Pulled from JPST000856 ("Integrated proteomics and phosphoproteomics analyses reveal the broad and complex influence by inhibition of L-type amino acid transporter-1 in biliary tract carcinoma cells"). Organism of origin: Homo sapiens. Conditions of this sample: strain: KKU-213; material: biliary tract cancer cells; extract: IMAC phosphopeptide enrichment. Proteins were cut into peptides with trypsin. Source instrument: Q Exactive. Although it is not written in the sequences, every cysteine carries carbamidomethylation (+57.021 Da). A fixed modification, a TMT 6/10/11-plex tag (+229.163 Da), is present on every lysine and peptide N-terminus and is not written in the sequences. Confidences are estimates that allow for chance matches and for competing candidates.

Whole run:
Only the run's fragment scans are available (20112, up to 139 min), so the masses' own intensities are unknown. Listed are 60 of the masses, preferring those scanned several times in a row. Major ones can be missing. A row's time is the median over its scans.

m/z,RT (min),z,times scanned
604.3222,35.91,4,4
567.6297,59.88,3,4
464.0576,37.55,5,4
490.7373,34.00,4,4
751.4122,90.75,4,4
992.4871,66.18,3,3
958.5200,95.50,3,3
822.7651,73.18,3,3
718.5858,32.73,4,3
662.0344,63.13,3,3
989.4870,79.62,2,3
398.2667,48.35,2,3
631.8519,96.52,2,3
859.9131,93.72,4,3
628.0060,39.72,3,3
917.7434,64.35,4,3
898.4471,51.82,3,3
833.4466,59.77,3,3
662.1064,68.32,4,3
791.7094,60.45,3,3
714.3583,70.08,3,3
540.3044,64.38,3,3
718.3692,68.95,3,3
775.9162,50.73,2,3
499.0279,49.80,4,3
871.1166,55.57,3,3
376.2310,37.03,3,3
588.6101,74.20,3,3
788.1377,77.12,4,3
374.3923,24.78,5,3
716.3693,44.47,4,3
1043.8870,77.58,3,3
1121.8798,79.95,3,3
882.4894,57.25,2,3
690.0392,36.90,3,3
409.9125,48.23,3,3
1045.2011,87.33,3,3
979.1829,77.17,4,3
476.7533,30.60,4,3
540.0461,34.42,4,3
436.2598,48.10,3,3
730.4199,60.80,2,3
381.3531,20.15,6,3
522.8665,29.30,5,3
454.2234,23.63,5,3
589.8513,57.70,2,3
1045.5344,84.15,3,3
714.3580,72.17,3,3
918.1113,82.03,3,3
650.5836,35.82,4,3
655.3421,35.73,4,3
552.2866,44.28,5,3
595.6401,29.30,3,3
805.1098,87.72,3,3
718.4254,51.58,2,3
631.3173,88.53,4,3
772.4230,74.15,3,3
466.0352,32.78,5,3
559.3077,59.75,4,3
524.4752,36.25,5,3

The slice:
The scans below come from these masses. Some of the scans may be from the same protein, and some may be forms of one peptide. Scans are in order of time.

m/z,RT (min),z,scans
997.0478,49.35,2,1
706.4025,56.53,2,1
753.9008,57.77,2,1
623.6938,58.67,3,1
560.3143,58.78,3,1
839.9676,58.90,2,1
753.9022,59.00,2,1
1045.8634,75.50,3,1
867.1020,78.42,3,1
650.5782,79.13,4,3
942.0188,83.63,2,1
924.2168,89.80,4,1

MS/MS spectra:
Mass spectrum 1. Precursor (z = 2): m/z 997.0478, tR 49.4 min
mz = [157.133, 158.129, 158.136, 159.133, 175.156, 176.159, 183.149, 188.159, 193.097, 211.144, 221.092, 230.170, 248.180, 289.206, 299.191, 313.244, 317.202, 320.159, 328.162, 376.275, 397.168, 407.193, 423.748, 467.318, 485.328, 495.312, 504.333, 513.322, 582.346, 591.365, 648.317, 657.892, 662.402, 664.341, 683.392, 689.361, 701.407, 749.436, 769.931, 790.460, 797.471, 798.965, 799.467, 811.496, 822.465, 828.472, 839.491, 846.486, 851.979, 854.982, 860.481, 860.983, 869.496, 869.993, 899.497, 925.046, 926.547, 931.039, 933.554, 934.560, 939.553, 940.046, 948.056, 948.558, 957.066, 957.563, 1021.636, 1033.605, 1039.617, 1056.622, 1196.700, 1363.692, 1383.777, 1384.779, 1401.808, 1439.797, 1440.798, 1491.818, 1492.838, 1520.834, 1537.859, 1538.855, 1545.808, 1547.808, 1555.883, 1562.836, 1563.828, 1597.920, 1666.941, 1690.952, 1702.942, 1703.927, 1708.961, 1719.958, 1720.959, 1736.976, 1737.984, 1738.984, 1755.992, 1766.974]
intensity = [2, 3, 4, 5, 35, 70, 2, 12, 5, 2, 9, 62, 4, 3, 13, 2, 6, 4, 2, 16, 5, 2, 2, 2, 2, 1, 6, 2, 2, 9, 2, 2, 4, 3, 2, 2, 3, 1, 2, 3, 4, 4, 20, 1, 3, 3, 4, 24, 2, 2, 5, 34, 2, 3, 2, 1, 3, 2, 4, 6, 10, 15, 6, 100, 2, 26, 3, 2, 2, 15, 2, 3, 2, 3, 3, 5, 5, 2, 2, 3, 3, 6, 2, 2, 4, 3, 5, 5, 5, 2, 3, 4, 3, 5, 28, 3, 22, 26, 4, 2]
Suggested sequence: S(+79.97)PVSTRPLPSASQK
Probability: 0.90
Source protein: Protein LSM14 homolog A (LSM14A, Q8ND56)
Peak labels:
m/z 230.170: tag ion
m/z 376.275: y1
m/z 397.168: b1
m/z 495.312: b3-H3PO4
m/z 504.333: y2
m/z 582.346: b4-H3PO4
m/z 591.365: y3
m/z 662.402: y4
m/z 683.392: b5-H3PO4
m/z 749.436: y5
m/z 798.965: y13++
m/z 828.472: y6-H2O
m/z 839.491: b6-H3PO4
m/z 846.486: y6
m/z 948.056: parent-H3PO4++
m/z 1056.622: y8
m/z 1383.777: y11-NH3

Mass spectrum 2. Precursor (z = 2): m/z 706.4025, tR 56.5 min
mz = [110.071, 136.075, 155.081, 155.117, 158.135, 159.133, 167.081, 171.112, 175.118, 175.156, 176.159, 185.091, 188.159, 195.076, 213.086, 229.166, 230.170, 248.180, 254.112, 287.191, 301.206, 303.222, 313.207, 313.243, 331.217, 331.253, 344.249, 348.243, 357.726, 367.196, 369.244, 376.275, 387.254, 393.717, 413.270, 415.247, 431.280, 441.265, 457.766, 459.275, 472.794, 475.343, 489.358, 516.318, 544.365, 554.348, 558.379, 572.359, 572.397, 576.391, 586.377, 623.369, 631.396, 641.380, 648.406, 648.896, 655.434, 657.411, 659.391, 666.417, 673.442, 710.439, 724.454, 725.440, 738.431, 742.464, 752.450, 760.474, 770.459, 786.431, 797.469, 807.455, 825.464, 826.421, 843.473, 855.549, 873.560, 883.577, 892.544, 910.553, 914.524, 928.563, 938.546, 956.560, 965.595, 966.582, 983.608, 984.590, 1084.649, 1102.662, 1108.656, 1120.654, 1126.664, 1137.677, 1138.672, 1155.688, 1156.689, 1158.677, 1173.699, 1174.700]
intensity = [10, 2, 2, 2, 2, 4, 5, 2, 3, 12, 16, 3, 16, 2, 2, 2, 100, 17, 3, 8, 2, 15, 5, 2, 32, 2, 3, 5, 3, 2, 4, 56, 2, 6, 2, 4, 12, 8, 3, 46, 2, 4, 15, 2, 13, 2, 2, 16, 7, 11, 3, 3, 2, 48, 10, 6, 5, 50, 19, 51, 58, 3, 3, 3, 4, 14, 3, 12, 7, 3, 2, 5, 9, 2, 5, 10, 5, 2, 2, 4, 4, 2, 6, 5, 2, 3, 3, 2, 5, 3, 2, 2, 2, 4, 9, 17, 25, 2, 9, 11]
Suggested sequence: TQLS(+79.97)PSIK
Probability: 0.99
Source protein: Biorientation of chromosomes in cell division protein 1-like 1 (BOD1L1, Q8NFC6)
Peak labels:
m/z 167.081: int PS-H2O
m/z 185.091: int PS
m/z 230.170: tag ion
m/z 303.222: a1
m/z 331.217: b1
m/z 376.275: y1
m/z 431.280: a2
m/z 441.265: b2-H2O
m/z 459.275: b2
m/z 489.358: y2
m/z 544.365: a3
m/z 554.348: b3-H2O
m/z 558.379: y3-H2O
m/z 572.359: b3
m/z 576.391: y3
m/z 641.380: b4-H3PO4
m/z 655.434: y4-H2O
m/z 657.411: parent-H3PO4++
m/z 673.442: y4
m/z 738.431: b5-H3PO4
m/z 742.464: y5-H3PO4
m/z 825.464: b6-H3PO4
m/z 855.549: y6-H3PO4
m/z 938.546: b7-H3PO4
m/z 983.608: y7-H3PO4

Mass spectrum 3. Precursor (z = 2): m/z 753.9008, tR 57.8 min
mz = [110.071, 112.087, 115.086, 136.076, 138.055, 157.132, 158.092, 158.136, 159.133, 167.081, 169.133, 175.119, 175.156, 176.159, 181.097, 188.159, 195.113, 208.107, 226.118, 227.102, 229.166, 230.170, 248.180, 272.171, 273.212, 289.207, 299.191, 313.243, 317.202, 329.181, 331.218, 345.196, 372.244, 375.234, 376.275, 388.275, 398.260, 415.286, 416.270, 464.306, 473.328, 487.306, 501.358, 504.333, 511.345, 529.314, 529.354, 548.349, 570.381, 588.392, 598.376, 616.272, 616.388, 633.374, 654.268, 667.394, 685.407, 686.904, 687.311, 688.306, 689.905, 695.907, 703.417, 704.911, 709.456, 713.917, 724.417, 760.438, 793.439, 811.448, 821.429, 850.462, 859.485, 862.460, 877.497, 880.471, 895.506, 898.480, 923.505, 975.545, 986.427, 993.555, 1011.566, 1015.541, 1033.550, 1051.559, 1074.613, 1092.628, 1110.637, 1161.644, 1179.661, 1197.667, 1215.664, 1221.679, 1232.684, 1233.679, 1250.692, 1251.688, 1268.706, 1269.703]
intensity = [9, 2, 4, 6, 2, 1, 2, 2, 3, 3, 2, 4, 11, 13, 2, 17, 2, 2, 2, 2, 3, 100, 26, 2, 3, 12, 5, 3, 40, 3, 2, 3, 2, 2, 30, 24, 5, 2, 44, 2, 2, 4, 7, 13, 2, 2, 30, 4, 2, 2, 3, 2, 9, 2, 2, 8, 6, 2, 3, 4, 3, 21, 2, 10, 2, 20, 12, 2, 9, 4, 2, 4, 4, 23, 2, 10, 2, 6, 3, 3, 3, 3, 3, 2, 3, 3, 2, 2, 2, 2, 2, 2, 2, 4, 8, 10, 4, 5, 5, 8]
Suggested sequence: SVLSS(+79.97)GYQK
Probability: 0.75
Also possible: SVLS(+79.97)SGYQK (0.20)
Source protein: Torsin-1A-interacting protein 1 (TOR1AIP1, Q5JTV8)
Peak labels, taking the likeliest candidate:
m/z 136.076: imm Y
m/z 230.170: tag ion
m/z 289.207: a1
m/z 317.202: b1
m/z 376.275: y1
m/z 388.275: a2
m/z 398.260: b2-H2O
m/z 416.270: b2
m/z 487.306: y2-NH3
m/z 501.358: a3
m/z 504.333: y2
m/z 511.345: b3-H2O
m/z 529.354: b3
m/z 588.392: a4
m/z 598.376: b4-H2O
m/z 616.388: b4
m/z 667.394: y3
m/z 685.407: b5-H3PO4
m/z 704.911: parent-H3PO4++
m/z 724.417: y4
m/z 793.439: y5-H3PO4
m/z 880.471: y6-H3PO4
m/z 993.555: y7-H3PO4
m/z 1033.550: b8-H3PO4
m/z 1092.628: y8-H3PO4

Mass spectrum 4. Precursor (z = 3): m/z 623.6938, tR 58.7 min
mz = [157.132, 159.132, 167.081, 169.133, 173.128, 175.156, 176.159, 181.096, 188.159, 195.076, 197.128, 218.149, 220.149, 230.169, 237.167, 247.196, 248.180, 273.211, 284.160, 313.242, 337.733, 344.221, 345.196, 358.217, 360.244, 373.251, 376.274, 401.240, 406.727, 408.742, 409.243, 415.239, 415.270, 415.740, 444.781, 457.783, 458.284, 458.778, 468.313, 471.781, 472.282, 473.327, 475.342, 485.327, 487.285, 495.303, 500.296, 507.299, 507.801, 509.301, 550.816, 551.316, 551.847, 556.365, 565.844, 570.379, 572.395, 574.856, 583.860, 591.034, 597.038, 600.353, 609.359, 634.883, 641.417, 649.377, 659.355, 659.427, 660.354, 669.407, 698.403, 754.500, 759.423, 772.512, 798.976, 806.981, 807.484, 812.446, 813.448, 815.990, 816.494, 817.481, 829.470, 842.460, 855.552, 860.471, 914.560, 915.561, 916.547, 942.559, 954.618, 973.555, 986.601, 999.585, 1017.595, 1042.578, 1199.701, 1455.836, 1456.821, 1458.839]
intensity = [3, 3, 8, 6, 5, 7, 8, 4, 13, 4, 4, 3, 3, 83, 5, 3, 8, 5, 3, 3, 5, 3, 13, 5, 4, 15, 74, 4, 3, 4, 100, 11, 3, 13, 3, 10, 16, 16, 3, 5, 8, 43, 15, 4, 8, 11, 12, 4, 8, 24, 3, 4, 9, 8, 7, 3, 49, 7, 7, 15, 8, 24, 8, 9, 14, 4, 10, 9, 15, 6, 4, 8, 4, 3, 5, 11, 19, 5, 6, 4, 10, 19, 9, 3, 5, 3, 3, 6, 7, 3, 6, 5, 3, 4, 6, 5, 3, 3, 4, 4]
Suggested sequence: DKDVTLS(+79.97)PVK
Probability: 0.95
Source protein: Biorientation of chromosomes in cell division protein 1-like 1 (BOD1L1, Q8NFC6)
Peak labels:
m/z 169.133: int PV-CO
m/z 197.128: int PV
m/z 230.169: tag ion
m/z 345.196: b1
m/z 376.274: y1
m/z 409.243: b3++
m/z 458.778: b4++
m/z 475.342: y2
m/z 500.296: b5-H2O++
m/z 509.301: b5++
m/z 565.844: b6++
m/z 572.395: y3
m/z 591.034: parent-H3PO4+++
m/z 600.353: b7-H3PO4++
m/z 641.417: y4-H3PO4
m/z 754.500: y5-H3PO4
m/z 817.481: b3
m/z 855.552: y6-H3PO4
m/z 916.547: b4
m/z 954.618: y7-H3PO4
m/z 999.585: b5-H2O
m/z 1017.595: b5
m/z 1199.701: b7-H3PO4

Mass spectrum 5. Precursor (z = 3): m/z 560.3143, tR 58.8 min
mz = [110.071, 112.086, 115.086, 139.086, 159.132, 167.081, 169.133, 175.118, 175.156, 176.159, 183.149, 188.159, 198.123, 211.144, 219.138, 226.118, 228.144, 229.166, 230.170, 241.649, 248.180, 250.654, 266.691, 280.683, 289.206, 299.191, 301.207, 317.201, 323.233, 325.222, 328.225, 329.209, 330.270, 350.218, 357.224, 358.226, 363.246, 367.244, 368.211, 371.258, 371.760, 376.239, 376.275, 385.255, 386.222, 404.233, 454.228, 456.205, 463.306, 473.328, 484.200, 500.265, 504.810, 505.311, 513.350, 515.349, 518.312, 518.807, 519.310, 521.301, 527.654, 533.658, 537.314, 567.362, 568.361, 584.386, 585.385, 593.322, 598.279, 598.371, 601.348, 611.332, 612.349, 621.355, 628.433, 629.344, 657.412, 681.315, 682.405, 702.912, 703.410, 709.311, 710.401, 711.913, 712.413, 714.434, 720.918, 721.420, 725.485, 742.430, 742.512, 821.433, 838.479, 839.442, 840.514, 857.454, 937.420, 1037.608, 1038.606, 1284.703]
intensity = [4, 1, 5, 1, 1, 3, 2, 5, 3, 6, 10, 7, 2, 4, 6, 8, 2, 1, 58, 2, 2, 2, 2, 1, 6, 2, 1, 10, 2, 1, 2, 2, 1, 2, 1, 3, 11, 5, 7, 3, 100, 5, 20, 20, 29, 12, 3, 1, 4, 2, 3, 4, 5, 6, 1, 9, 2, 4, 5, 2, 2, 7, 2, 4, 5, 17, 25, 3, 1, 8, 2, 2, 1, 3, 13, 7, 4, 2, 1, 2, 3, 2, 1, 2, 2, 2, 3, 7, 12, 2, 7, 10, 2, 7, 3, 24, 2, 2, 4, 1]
Suggested sequence: SS(+79.97)PQLDPLRK
Probability: 0.98
Source protein: Protein LSM14 homolog A (LSM14A, Q8ND56)
Peak labels:
m/z 112.086: imm R-NH3
m/z 230.170: tag ion
m/z 266.691: y2++
m/z 289.206: a1
m/z 317.201: b1
m/z 323.233: y3++
m/z 363.246: y4-NH3++
m/z 367.244: int PLR
m/z 371.760: y4++
m/z 376.275: y1
m/z 386.222: b2-H3PO4
m/z 454.228: int PQLD
m/z 456.205: a2
m/z 484.200: b2
m/z 515.349: y2-NH3
m/z 527.654: parent-H3PO4+++
m/z 598.371: y8++
m/z 611.332: b4-H3PO4
m/z 628.433: y3-NH3
m/z 681.315: a4
m/z 709.311: b4
m/z 725.485: y4-NH3
m/z 742.512: y4
m/z 839.442: b6-H3PO4
m/z 840.514: y5-NH3
m/z 937.420: b6

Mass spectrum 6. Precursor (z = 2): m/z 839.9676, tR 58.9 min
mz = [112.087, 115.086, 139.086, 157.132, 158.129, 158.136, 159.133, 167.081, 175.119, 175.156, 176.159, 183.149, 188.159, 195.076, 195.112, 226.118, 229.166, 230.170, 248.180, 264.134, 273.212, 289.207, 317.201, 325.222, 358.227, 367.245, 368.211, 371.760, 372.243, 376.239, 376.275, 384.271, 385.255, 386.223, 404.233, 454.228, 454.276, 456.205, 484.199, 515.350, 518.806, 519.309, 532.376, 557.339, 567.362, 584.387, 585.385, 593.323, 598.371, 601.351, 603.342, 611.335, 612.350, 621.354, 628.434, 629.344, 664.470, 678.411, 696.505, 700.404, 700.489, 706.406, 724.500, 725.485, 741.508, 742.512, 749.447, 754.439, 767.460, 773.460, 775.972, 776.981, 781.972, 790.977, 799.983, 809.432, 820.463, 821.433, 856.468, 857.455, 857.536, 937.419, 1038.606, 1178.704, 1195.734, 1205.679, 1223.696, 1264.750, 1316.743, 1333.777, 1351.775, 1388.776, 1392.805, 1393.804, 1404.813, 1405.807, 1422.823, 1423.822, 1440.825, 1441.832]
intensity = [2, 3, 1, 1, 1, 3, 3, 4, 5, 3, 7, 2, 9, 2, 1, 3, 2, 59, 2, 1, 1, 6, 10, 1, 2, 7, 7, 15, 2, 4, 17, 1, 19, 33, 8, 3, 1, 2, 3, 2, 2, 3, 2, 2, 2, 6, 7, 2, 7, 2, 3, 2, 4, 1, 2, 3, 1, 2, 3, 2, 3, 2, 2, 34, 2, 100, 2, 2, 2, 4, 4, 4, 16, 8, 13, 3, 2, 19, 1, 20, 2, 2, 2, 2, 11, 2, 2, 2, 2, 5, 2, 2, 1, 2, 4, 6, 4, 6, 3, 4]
Same neutral mass as scan 5, in a different charge state and at about the same time. The peaks in common include that scan's b1, b2, b6, y1, y4 and y8++.
Suggested sequence: SS(+79.97)PQLDPLRK
Probability: 0.99
Source protein: Protein LSM14 homolog A (LSM14A, Q8ND56)
Peak labels:
m/z 112.087: imm R-NH3
m/z 226.118: int PQ
m/z 230.170: tag ion
m/z 289.207: a1
m/z 317.201: b1
m/z 367.245: int PLR
m/z 376.275: y1
m/z 386.223: b2-H3PO4
m/z 454.228: int PQLD
m/z 456.205: a2
m/z 484.199: b2
m/z 515.350: y2-NH3
m/z 532.376: y2
m/z 598.371: y8++
m/z 603.342: b9-H3PO4++
m/z 611.335: b4-H3PO4
m/z 628.434: y3-NH3
m/z 724.500: y4-H2O
m/z 725.485: y4-NH3
m/z 742.512: y4
m/z 790.977: parent-H3PO4++
m/z 857.536: y5
m/z 937.419: b6
m/z 1178.704: y8-NH3
m/z 1195.734: y8
m/z 1205.679: b9-H3PO4
m/z 1264.750: y9-H3PO4

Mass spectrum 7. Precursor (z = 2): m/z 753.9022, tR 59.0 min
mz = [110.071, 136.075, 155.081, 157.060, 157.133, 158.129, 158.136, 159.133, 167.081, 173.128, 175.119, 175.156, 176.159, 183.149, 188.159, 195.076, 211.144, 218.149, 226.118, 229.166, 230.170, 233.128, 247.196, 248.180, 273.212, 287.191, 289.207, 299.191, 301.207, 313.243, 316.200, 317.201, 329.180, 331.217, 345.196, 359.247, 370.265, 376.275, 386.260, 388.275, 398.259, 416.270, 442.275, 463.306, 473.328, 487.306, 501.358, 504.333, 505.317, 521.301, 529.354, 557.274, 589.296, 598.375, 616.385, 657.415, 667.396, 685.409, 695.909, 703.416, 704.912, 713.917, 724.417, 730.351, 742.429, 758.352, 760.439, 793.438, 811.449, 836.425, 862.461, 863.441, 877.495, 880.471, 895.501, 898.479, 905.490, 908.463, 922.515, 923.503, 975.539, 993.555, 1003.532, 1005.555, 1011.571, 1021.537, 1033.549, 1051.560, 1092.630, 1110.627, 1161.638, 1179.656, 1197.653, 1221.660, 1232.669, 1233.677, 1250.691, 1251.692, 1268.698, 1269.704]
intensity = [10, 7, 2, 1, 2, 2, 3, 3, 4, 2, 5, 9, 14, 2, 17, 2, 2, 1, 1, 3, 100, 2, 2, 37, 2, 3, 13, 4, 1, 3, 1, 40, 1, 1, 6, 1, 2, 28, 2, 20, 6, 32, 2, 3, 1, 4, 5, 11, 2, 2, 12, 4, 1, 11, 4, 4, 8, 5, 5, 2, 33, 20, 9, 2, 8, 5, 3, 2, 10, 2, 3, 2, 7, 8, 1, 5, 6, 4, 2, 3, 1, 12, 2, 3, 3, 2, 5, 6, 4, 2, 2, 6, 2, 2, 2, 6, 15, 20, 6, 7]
Suggested sequence: SVLSS(+79.97)GYQK
Probability: 0.50
Also possible: SVLS(+79.97)SGYQK (0.50)
Source protein: Torsin-1A-interacting protein 1 (TOR1AIP1, Q5JTV8)
Peak labels, taking the likeliest candidate:
m/z 136.075: imm Y
m/z 230.170: tag ion
m/z 289.207: a1
m/z 317.201: b1
m/z 359.247: y1-NH3
m/z 376.275: y1
m/z 388.275: a2
m/z 398.259: b2-H2O
m/z 416.270: b2
m/z 487.306: y2-NH3
m/z 501.358: a3
m/z 504.333: y2
m/z 529.354: b3
m/z 598.375: b4-H2O
m/z 616.385: b4
m/z 667.396: y3
m/z 685.409: b5-H3PO4
m/z 704.912: parent-H3PO4++
m/z 724.417: y4
m/z 742.429: b6-H3PO4
m/z 793.438: y5-H3PO4
m/z 880.471: y6-H3PO4
m/z 905.490: b7-H3PO4
m/z 993.555: y7-H3PO4
m/z 1033.549: b8-H3PO4
m/z 1092.630: y8-H3PO4

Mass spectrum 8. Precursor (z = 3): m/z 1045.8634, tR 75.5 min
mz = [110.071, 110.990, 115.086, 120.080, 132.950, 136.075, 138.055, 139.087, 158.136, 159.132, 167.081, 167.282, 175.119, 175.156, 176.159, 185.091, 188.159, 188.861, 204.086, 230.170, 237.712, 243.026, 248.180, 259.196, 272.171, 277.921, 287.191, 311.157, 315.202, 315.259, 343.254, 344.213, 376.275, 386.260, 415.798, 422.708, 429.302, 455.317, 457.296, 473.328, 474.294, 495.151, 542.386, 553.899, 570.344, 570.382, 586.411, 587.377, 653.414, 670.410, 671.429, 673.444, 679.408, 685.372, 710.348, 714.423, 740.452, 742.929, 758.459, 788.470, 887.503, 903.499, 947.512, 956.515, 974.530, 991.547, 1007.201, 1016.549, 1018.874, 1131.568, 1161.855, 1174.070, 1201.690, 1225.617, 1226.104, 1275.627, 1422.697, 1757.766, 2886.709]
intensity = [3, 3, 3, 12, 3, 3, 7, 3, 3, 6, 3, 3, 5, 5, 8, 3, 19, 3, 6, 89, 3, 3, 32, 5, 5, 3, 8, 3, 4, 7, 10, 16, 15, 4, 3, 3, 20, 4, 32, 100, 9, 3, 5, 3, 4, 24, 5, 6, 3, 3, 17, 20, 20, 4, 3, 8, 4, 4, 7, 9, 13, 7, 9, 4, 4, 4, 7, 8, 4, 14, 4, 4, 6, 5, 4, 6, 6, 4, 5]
Suggested sequence: GGLLTSEEDSGFS(+79.97)TSPKDN(+0.98)SLPK isolated at M+1
Probability: 0.90
Source protein: Zinc finger protein 148 (ZNF148, Q9UQR1)
Peak labels:
m/z 120.080: imm F
m/z 167.081: int SP-H2O
m/z 185.091: int SP
m/z 230.170: tag ion
m/z 259.196: a1
m/z 287.191: b1
m/z 344.213: b2
m/z 376.275: y1
m/z 429.302: a3
m/z 455.317: y2-H2O
m/z 457.296: b3
m/z 473.328: y2
m/z 542.386: a4
m/z 570.344: int PKD
m/z 570.382: b4
m/z 586.411: y3
m/z 653.414: b5-H2O
m/z 671.429: b5
m/z 673.444: y4
m/z 679.408: y8++
m/z 685.372: int PKDN(+0.98)
m/z 740.452: b6-H2O
m/z 758.459: b6
m/z 788.470: y5
m/z 887.503: b7
m/z 903.499: y6
m/z 1016.549: b8
m/z 1131.568: b9
m/z 1226.104: b20-H3PO4++
m/z 1275.627: b11
m/z 1422.697: b12

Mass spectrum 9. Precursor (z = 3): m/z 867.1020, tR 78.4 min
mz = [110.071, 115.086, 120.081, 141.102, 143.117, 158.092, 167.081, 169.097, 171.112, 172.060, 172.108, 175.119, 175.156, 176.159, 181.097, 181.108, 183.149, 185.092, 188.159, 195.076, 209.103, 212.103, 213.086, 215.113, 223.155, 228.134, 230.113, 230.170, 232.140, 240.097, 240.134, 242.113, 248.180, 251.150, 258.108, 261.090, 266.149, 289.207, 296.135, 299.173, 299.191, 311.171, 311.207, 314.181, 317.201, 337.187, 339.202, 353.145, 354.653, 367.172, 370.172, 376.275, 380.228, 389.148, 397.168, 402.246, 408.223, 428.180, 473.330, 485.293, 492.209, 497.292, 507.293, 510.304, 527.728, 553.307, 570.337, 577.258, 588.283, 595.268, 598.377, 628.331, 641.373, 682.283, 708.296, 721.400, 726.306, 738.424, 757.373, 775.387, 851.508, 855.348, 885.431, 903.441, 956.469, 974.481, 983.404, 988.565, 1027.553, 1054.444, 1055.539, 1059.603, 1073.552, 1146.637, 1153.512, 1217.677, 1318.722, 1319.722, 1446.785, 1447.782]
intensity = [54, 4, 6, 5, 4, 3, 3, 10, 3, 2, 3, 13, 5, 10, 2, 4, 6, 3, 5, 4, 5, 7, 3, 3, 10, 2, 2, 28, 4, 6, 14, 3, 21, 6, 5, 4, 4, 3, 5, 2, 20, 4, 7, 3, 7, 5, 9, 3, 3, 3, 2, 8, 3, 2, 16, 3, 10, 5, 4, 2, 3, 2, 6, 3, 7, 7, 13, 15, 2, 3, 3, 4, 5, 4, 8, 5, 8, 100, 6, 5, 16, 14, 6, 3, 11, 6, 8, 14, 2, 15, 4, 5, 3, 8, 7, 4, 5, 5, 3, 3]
Suggested sequence: S(+79.97)PTMEQAVQTASAHLPAPAAVGR
Probability: 0.98
Source protein: Protein LSM14 homolog A (LSM14A, Q8ND56)
Peak labels:
m/z 110.071: imm H
m/z 141.102: int PA-CO
m/z 143.117: int AV-CO
m/z 158.092: y1-NH3
m/z 169.097: int PA
m/z 171.112: int AV
m/z 175.119: y1
m/z 181.108: int AH-CO
m/z 209.103: int AH
m/z 212.103: int QT-H2O
m/z 215.113: y2-NH3
m/z 223.155: int HL-CO
m/z 228.134: int VQ
m/z 230.113: int QT
m/z 230.170: tag ion
m/z 232.140: y2
m/z 240.097: int EQ-H2O
m/z 240.134: int APA
m/z 251.150: int HL
m/z 258.108: int EQ
m/z 261.090: int ME
m/z 266.149: int PAP
m/z 296.135: int SAH
m/z 299.173: int QAV
m/z 311.171: int APAA
m/z 314.181: y3-NH3
m/z 337.187: int PAPA
m/z 339.202: int PAAV
m/z 367.172: int ASAH
m/z 389.148: int MEQ
m/z 397.168: b1
m/z 402.246: y4
m/z 408.223: int PAPAA
m/z 497.292: b3-H3PO4
m/z 507.293: int PAPAAV
m/z 553.307: y6-NH3
m/z 570.337: y6
m/z 577.258: b3-H2O
m/z 595.268: b3
m/z 628.331: b4-H3PO4
m/z 641.373: y7
m/z 708.296: b4-H2O
m/z 721.400: y8-NH3
m/z 726.306: b4
m/z 738.424: y8
m/z 757.373: b5-H3PO4
m/z 851.508: y9
m/z 855.348: b5
m/z 885.431: b6-H3PO4
m/z 956.469: b7-H3PO4
m/z 983.404: b6
m/z 988.565: y10
m/z 1054.444: b7
m/z 1055.539: b8-H3PO4
m/z 1059.603: y11
m/z 1146.637: y12
m/z 1153.512: b8
m/z 1217.677: y13
m/z 1318.722: y14
m/z 1319.722: y14 isotope
m/z 1446.785: y15
m/z 1447.782: y15 isotope

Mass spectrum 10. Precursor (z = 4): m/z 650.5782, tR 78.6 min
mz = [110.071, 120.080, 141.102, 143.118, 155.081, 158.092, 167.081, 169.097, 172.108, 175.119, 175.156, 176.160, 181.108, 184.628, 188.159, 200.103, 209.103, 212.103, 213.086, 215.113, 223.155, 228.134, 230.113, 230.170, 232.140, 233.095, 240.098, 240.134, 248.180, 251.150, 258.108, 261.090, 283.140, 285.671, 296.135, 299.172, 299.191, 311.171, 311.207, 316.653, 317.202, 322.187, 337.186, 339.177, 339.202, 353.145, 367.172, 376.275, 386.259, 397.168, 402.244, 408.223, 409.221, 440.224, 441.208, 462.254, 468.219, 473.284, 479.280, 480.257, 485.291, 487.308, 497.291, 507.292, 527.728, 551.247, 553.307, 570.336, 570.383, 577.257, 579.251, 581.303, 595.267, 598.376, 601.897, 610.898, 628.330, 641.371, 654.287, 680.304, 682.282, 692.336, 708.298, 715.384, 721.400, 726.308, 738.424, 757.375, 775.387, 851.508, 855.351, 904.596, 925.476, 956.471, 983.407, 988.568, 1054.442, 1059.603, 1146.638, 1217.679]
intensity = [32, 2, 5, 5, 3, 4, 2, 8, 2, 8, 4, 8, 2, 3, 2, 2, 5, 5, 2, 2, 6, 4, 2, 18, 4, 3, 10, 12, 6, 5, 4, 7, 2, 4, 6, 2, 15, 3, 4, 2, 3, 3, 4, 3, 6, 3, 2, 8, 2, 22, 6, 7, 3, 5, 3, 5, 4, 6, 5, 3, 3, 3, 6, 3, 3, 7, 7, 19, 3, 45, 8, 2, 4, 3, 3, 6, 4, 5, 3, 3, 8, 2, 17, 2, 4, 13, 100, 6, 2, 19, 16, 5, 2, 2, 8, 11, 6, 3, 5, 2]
The same neutral mass as scan 9, at another charge and at about the same time. Shared peaks include that scan's y6, y7, y8, y9, y10, y11, y12 and y13.
Suggested sequence: S(+79.97)PTMEQAVQTASAHLPAPAAVGR
Probability: 0.98
Source protein: Protein LSM14 homolog A (LSM14A, Q8ND56)
Peak labels:
m/z 110.071: imm H
m/z 141.102: int PA-CO
m/z 158.092: y1-NH3
m/z 169.097: int PA
m/z 172.108: int QA-CO
m/z 175.119: y1
m/z 181.108: int AH-CO
m/z 200.103: int QA
m/z 209.103: int AH
m/z 212.103: int QT-H2O
m/z 215.113: y2-NH3
m/z 223.155: int HL-CO
m/z 228.134: int VQ
m/z 230.113: int QT
m/z 230.170: tag ion
m/z 232.140: y2
m/z 233.095: int TM
m/z 240.098: int EQ-H2O
m/z 240.134: int APA
m/z 251.150: int HL
m/z 258.108: int EQ
m/z 261.090: int ME
m/z 285.671: y6++
m/z 296.135: int SAH
m/z 299.172: int QAV
m/z 311.171: int APAA
m/z 322.187: int AHL
m/z 337.186: int PAPA
m/z 339.202: int PAAV
m/z 367.172: int ASAH
m/z 397.168: b1
m/z 402.244: y4
m/z 408.223: int PAPAA
m/z 409.221: int SAHL
m/z 473.284: y5
m/z 497.291: b3-H3PO4
m/z 507.292: int PAPAAV
m/z 553.307: y6-NH3
m/z 570.336: y6
m/z 577.257: b3-H2O
m/z 595.267: b3
m/z 628.330: b4-H3PO4
m/z 641.371: y7
m/z 708.298: b4-H2O
m/z 715.384: y15-NH3++
m/z 721.400: y8-NH3
m/z 726.308: b4
m/z 738.424: y8
m/z 757.375: b5-H3PO4
m/z 851.508: y9
m/z 855.351: b5
m/z 956.471: b7-H3PO4
m/z 983.407: b6
m/z 988.568: y10
m/z 1054.442: b7
m/z 1059.603: y11
m/z 1146.638: y12
m/z 1217.679: y13

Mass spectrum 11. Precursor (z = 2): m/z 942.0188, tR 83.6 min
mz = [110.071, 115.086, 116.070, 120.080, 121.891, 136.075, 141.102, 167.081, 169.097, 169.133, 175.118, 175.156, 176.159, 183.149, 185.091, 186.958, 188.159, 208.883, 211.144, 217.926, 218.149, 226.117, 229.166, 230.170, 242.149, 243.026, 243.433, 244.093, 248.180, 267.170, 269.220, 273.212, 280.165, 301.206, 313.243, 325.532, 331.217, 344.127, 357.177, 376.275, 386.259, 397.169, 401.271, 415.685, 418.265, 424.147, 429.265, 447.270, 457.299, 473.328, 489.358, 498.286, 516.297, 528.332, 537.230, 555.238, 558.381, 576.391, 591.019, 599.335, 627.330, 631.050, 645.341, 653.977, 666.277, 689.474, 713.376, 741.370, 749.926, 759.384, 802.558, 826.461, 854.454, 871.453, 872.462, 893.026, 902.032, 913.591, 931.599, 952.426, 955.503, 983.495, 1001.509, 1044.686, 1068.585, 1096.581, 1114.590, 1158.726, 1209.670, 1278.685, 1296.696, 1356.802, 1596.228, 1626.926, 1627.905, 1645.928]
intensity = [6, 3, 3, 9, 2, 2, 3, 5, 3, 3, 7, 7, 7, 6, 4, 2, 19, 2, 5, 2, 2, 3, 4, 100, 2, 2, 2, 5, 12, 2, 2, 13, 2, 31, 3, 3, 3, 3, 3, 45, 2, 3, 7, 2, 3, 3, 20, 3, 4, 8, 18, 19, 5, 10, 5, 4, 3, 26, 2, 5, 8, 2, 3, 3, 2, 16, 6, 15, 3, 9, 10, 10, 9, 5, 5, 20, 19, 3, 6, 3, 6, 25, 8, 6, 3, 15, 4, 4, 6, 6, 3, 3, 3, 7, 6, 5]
Suggested sequence: AQS(+79.97)ENLELLSLK
Probability: 0.99
Source protein: Hyccin (HYCC1, Q9BYI3)
Peak labels:
m/z 230.170: tag ion
m/z 244.093: int EN
m/z 273.212: a1
m/z 301.206: b1
m/z 357.177: int ENL
m/z 376.275: y1
m/z 401.271: a2
m/z 429.265: b2
m/z 457.299: y6-H2O++
m/z 489.358: y2
m/z 498.286: b3-H3PO4
m/z 558.381: y3-H2O
m/z 576.391: y3
m/z 627.330: b4-H3PO4
m/z 689.474: y4
m/z 741.370: b5-H3PO4
m/z 802.558: y5
m/z 854.454: b6-H3PO4
m/z 893.026: parent-H3PO4++
m/z 913.591: y6-H2O
m/z 931.599: y6
m/z 952.426: b6
m/z 983.495: b7-H3PO4
m/z 1044.686: y7
m/z 1096.581: b8-H3PO4
m/z 1158.726: y8
m/z 1209.670: b9-H3PO4
m/z 1296.696: b10-H3PO4

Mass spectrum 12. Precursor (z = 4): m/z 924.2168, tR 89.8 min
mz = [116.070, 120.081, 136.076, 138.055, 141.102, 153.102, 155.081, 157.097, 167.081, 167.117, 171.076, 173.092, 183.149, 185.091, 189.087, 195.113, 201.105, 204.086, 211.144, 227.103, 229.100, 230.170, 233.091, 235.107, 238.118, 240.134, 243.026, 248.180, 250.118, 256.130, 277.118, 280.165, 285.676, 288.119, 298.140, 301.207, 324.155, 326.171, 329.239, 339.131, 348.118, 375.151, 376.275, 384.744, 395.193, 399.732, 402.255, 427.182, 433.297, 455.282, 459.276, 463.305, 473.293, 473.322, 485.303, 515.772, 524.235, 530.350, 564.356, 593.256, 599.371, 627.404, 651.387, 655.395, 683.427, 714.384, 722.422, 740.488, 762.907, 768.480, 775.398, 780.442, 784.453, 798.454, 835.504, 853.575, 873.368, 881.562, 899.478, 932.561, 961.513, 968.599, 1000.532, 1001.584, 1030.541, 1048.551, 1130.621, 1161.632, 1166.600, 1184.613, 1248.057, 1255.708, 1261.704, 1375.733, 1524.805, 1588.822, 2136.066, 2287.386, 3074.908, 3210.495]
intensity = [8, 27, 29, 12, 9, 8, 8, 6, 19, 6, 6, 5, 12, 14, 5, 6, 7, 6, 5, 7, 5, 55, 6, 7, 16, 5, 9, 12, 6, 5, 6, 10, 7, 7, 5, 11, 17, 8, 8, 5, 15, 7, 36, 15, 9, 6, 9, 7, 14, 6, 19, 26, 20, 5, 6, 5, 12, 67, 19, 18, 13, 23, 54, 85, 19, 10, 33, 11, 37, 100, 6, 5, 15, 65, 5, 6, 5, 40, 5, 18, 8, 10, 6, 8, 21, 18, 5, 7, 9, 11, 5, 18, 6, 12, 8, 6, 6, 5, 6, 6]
Suggested sequence: ATGPVLISTADFEGPMPSAPPEAES(+79.97)PLASTSK
Probability: 0.99
Source protein: Biorientation of chromosomes in cell division protein 1-like 1 (BOD1L1, Q8NFC6)
Peak labels:
m/z 120.081: imm F
m/z 230.170: tag ion
m/z 238.118: int TGP-H2O
m/z 256.130: int TGP
m/z 288.119: int TAD
m/z 298.140: int PEA
m/z 301.207: b1
m/z 324.155: int PPE
m/z 375.151: int STAD
m/z 376.275: y1
m/z 395.193: int APPE
m/z 402.255: b2
m/z 427.182: int PEAE
m/z 459.276: b3
m/z 463.305: y2
m/z 524.235: int PPEAE
m/z 564.356: y3
m/z 627.404: a5
m/z 651.387: y4
m/z 655.395: b5
m/z 714.384: y12-H3PO4++
m/z 722.422: y5
m/z 740.488: a6
m/z 762.907: y13-H3PO4++
m/z 768.480: b6
m/z 835.504: y6
m/z 853.575: a7
m/z 881.562: b7
m/z 932.561: y7
m/z 968.599: b8
m/z 1001.584: y8-H3PO4
m/z 1130.621: y9-H3PO4
m/z 1255.708: b11
m/z 1524.805: y13-H3PO4

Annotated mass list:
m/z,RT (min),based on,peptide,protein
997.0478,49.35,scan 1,S(+79.97)PVSTRPLPSASQK,LSM14A
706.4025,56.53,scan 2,TQLS(+79.97)PSIK,BOD1L1
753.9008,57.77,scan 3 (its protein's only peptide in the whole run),SVLSS(+79.97)GYQK (site uncertain),TOR1AIP1 (rests on one peptide)
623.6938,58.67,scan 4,DKDVTLS(+79.97)PVK,BOD1L1
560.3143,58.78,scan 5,SS(+79.97)PQLDPLRK,LSM14A
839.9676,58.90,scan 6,SS(+79.97)PQLDPLRK,LSM14A
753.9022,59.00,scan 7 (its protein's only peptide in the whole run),SVLSS(+79.97)GYQK (site uncertain),TOR1AIP1 (rests on one peptide)
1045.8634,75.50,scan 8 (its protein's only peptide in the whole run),GGLLTSEEDSGFS(+79.97)TSPKDN(+0.98)SLPK isolated at M+1,ZNF148 (rests on one peptide)
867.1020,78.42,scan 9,S(+79.97)PTMEQAVQTASAHLPAPAAVGR,LSM14A
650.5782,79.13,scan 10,S(+79.97)PTMEQAVQTASAHLPAPAAVGR,LSM14A
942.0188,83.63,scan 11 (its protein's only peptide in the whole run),AQS(+79.97)ENLELLSLK,HYCC1 (rests on one peptide)
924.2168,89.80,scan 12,ATGPVLISTADFEGPMPSAPPEAES(+79.97)PLASTSK,BOD1L1

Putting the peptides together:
- Scans 1, 5, 6, 9 and 10: 3 peptides of Protein LSM14 homolog A (LSM14A, Q8ND56). These scans cover residues 182-214 and 216-229 of its 463 residues.
- Scans 2, 4 and 12: 3 peptides of Biorientation of chromosomes in cell division protein 1-like 1 (BOD1L1, Q8NFC6). These scans cover residues 1525-1534, 2179-2210 and 3016-3023 of its 3051 residues.